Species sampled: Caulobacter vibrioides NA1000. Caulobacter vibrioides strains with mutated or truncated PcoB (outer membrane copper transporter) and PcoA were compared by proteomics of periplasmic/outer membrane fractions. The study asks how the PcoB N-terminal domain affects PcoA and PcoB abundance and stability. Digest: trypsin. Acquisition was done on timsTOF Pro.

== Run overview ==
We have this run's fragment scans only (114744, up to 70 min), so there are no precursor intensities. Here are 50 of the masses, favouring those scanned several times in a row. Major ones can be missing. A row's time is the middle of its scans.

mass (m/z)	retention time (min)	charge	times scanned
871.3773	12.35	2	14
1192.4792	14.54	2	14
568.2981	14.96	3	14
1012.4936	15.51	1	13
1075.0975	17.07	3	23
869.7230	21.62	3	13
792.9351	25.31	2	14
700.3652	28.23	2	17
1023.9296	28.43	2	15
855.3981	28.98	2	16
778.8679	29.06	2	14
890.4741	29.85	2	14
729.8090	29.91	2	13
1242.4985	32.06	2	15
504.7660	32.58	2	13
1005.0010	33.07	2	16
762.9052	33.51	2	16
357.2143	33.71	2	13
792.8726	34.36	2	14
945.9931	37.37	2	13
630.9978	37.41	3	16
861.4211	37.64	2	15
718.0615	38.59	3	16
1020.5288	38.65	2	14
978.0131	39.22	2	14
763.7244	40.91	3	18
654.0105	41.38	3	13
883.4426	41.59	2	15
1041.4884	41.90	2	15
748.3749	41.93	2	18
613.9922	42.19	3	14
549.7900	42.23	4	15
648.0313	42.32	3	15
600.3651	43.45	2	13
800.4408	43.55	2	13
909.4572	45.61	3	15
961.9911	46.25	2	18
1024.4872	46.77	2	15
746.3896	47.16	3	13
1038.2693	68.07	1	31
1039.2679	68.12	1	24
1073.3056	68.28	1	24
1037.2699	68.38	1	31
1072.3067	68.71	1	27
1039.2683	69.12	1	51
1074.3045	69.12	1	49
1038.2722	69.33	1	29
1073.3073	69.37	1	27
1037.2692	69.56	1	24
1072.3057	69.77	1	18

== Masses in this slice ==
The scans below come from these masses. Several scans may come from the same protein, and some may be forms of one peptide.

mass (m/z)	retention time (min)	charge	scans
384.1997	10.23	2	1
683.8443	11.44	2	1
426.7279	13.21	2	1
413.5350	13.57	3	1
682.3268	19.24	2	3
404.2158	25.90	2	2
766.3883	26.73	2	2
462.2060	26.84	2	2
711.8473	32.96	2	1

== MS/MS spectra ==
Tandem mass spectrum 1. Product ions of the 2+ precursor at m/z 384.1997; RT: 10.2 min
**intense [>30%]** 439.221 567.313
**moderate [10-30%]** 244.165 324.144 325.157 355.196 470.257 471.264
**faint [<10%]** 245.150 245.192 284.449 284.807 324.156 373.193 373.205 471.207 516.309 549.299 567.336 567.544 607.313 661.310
Rank 1: AEPPEPK
Estimated probability: 98%
Ion assignments: 244.165 is y2, 324.156 is internal-EPP, 355.196 is y3-H2O, 373.205 is y3, 470.257 is y4, 549.299 is y5-H2O, 567.313 is y5

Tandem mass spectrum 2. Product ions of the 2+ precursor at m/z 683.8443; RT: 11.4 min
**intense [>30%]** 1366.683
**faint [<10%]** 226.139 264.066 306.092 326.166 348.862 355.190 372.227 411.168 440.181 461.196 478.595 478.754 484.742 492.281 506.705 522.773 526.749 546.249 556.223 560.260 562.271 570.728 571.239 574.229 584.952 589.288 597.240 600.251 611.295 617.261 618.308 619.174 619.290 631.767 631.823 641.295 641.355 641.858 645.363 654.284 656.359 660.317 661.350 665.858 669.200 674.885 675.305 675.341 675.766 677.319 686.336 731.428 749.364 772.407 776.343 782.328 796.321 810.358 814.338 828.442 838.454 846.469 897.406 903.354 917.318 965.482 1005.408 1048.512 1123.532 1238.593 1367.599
Rank 1: KWSHGADNVGAPK
Estimated probability: 90%
Ion assignments: 372.227 is y4, 526.749 is b10++, 562.271 is b11++, 611.295 is y12-NH3++, 675.341 is precursor-NH3++, 965.482 is y10, 1123.532 is b11, 1238.593 is y12, 1366.683 is precursor

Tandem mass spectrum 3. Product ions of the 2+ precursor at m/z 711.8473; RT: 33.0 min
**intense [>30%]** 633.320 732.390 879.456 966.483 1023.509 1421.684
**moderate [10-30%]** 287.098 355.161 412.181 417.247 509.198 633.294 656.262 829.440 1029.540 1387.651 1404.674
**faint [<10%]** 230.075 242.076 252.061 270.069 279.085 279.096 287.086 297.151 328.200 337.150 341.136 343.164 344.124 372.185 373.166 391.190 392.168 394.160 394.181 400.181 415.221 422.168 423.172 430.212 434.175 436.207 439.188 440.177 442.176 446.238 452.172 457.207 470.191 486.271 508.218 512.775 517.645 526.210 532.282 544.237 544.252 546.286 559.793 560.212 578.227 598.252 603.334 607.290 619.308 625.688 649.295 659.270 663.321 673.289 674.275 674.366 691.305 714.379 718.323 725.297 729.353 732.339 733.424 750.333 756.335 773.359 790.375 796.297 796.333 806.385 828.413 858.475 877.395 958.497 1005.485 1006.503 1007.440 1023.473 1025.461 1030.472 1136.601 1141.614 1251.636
Rank 1: GNDLGSFVSEAQAK
Estimated probability: 99%
Ion assignments: 230.075 is internal-ND, 270.069 is b3-NH3, 287.098 is b3, 328.200 is y3-H2O, 343.164 is internal-NDL, 372.185 is a4, 400.181 is b4, 417.247 is y4, 439.188 is b5-H2O, 440.177 is b5-NH3, 457.207 is b5, 544.237 is b6, 546.286 is y5, 559.793 is y11-H2O++, 633.320 is y6, 673.289 is b7-H2O, 674.275 is b7-NH3, 691.305 is b7, 714.379 is y7-H2O, 732.390 is y7, 773.359 is b8-NH3, 790.375 is b8, 877.395 is b9, 879.456 is y8, 966.483 is y9, 1005.485 is y10-H2O, 1006.503 is y10-NH3, 1023.509 is y10, 1136.601 is y11, 1251.636 is y12
Further peaks fit a co-eluting peptide: M(ox)MIAQPLEVTDR, 2+, precursor 710.35. Ions: 279.085 is b2, 391.190 is y3, 392.168 is b3, 619.308 is y5, 829.440 is y7, 1141.614 is y10

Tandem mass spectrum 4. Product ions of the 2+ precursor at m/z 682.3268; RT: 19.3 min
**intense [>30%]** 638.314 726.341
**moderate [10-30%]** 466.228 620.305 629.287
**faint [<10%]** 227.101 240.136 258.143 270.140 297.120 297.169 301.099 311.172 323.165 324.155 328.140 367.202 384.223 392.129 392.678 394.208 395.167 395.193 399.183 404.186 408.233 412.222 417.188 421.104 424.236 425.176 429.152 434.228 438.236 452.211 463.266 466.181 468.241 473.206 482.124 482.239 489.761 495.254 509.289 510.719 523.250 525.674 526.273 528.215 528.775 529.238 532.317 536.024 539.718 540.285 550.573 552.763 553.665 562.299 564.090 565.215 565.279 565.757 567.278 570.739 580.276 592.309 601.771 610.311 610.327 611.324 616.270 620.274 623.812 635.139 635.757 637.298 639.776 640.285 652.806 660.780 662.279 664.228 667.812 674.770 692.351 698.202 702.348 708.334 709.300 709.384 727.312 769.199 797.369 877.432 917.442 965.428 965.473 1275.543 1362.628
Rank 1: ATPEPAAPPQEQGA
Estimated probability: 90%
Ion assignments: 227.101 is internal-PE, 240.136 is internal-PAA, 270.140 is b3, 324.155 is internal-PEP, 394.208 is internal-APPQ, 395.193 is internal-PEPA, 399.183 is b4, 452.211 is internal-PPQE, 466.228 is internal-PEPAA, 562.299 is internal-PAAPPQ, 567.278 is b6, 620.305 is b7-H2O, 629.287 is y6, 638.314 is b7, 708.334 is y7-H2O, 726.341 is y7, 797.369 is y8, 965.473 is y10

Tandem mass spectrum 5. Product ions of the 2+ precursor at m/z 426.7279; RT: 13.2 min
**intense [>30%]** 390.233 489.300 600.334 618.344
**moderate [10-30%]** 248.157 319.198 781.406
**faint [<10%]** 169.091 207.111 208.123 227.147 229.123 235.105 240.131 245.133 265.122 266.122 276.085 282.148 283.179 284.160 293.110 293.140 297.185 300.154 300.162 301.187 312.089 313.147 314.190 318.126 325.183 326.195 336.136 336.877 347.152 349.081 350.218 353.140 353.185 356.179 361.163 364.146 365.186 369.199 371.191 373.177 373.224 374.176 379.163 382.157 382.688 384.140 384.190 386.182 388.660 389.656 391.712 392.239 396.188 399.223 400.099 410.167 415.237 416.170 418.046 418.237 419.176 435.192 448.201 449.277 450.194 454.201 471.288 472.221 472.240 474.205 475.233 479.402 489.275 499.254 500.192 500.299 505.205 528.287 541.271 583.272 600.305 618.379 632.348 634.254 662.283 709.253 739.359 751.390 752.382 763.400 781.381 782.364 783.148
Rank 1: AYEVAATK
Estimated probability: 99%
Ion assignments: 207.111 is a2, 235.105 is b2, 248.157 is y2, 293.110 is internal-YE, 300.154 is internal-EVA, 301.187 is y3-H2O, 319.198 is y3, 364.146 is b3, 371.191 is internal-EVAA, 382.688 is y7-NH3++, 390.233 is y4, 471.288 is y5-H2O, 489.300 is y5, 600.334 is y6-H2O, 618.344 is y6, 763.400 is y7-H2O, 781.406 is y7

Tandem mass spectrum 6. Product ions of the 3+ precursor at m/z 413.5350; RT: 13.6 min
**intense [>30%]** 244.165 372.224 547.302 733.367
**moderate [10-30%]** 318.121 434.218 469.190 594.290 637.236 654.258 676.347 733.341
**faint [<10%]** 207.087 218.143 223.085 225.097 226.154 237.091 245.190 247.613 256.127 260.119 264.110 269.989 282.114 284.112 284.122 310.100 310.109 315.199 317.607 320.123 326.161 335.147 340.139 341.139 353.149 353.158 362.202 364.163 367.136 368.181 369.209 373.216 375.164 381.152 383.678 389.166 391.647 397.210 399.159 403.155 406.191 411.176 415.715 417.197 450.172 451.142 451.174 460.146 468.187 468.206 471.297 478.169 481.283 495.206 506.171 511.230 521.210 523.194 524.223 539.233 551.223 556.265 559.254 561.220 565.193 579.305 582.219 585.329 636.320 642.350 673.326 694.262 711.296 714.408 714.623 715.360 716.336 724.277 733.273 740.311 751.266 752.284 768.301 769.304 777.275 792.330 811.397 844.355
Rank 1: WSHGADNVGAPK
Estimated probability: 99%
Ion assignments: 226.154 is y2-H2O, 244.165 is y2, 315.199 is y3, 372.224 is y4, 411.176 is b3, 468.206 is b4, 471.297 is y5, 539.233 is b5, 585.329 is y6, 654.258 is b6, 740.311 is a7, 751.266 is b7-NH3, 768.301 is b7, 811.397 is y9-NH3

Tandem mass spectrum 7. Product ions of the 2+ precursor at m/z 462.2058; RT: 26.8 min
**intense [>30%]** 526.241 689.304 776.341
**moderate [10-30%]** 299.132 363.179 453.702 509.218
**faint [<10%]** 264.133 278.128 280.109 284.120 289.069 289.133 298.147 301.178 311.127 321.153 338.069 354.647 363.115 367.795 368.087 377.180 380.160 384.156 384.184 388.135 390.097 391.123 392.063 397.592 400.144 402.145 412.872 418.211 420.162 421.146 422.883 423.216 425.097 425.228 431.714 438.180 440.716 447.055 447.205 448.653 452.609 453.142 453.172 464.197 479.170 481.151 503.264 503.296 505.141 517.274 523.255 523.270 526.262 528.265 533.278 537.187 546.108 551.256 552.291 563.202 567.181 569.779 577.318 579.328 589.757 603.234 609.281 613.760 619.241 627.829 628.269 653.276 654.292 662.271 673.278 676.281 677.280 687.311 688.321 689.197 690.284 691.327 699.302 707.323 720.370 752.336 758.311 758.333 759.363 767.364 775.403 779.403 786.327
Rank 1: FSYYGMR
Estimated probability: 99%
Ion assignments: 289.133 is y2-NH3, 363.179 is y3, 380.160 is b3-H2O, 384.156 is internal-YYG, 453.702 is precursor-NH3++, 509.218 is y4-NH3, 526.241 is y4, 689.304 is y5, 758.333 is y6-H2O, 776.341 is y6

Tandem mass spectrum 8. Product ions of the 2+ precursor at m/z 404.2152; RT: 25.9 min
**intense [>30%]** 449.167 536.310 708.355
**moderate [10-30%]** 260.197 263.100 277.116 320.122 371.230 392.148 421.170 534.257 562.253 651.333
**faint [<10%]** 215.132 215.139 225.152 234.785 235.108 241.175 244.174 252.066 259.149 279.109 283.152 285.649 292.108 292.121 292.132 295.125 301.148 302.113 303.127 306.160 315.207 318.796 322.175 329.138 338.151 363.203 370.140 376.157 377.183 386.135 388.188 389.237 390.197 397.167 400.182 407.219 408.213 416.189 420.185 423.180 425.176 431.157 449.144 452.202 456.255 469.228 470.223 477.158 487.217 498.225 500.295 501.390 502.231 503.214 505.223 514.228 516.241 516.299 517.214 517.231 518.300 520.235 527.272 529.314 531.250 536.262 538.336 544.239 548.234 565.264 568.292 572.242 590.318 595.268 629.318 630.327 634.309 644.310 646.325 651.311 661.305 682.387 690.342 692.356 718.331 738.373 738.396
Rank 1: VGDFEIK
Estimated probability: 99%
Ion assignments: 260.197 is y2, 320.122 is internal-GDF, 371.230 is y3-H2O, 389.237 is y3, 449.167 is internal-GDFE, 518.300 is y4-H2O, 520.235 is a5, 536.310 is y4, 548.234 is b5, 634.309 is y5-NH3, 651.333 is y5, 690.342 is y6-H2O, 708.355 is y6

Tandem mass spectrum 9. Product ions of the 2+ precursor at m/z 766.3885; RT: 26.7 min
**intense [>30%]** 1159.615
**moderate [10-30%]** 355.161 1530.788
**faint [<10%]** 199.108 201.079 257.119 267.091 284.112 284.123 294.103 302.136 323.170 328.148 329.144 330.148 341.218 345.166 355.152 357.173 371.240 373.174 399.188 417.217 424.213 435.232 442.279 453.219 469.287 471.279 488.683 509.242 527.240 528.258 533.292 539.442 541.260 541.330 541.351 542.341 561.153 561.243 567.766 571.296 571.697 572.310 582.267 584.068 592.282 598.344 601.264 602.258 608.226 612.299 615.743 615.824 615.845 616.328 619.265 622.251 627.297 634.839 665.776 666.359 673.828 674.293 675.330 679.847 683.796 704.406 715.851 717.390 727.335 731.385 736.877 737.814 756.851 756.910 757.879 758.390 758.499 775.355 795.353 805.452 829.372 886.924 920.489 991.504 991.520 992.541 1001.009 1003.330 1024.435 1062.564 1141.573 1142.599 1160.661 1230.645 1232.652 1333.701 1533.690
Rank 1: no reliable match

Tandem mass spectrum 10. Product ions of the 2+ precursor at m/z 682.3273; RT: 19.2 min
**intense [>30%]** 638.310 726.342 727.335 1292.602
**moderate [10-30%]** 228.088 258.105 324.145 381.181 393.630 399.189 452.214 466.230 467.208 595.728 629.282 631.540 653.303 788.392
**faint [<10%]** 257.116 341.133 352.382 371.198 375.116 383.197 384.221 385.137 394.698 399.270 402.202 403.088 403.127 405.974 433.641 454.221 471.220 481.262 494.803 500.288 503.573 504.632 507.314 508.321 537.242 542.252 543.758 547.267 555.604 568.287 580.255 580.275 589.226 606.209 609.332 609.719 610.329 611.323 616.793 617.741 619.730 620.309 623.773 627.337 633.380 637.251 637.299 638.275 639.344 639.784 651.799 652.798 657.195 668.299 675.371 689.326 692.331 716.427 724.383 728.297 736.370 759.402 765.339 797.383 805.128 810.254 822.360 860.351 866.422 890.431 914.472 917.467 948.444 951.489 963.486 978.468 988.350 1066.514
The same precursor as scan 4 and at about the same time. Shared peaks include scan 4's b4, b7, y6, y7 and y8.
Rank 1: ATPEPAAPPQEQGA
Estimated probability: 90%
Ion assignments: 258.105 is y3-NH3, 381.181 is b4-H2O, 399.189 is b4, 452.214 is internal-PPQE, 466.230 is internal-PEPAA, 580.275 is internal-PPQEQ, 620.309 is b7-H2O, 629.282 is y6, 638.310 is b7, 726.342 is y7, 797.383 is y8, 948.444 is y10-NH3, 1292.602 is y13

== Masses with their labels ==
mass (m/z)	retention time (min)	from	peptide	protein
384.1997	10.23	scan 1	AEPPEPK	Di-/tripeptide transporter (A0A0H3CBT4)
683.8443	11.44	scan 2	KWSHGADNVGAPK	Di-/tripeptide transporter (A0A0H3CBT4)
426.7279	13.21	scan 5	AYEVAATK	Di-/tripeptide transporter (A0A0H3CBT4)
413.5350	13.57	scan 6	WSHGADNVGAPK	Di-/tripeptide transporter (A0A0H3CBT4)
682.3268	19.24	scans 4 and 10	ATPEPAAPPQEQGA	AcrB-family cation/multidrug efflux pump (A0A0H3CBK5)
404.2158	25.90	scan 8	VGDFEIK	Di-/tripeptide transporter (A0A0H3CBT4)
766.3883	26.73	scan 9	unlabelled	-
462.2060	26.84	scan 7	FSYYGMR	Di-/tripeptide transporter (A0A0H3CBT4)
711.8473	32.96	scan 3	GNDLGSFVSEAQAK	AcrB-family cation/multidrug efflux pump (A0A0H3CBK5)

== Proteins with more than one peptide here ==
- Scans 1, 2, 5, 6, 7 and 8: 6 peptides of Di-/tripeptide transporter (CCNA_03524, A0A0H3CBT4). These scans cover residues 43-49, 152-166, 291-297 and 612-624 of its 626 residues.
- Scans 3, 4 and 10: 2 peptides of AcrB-family cation/multidrug efflux pump (CCNA_02809, A0A0H3CBK5). These scans cover residues 863-876 and 1067-1080 of its 1080 residues.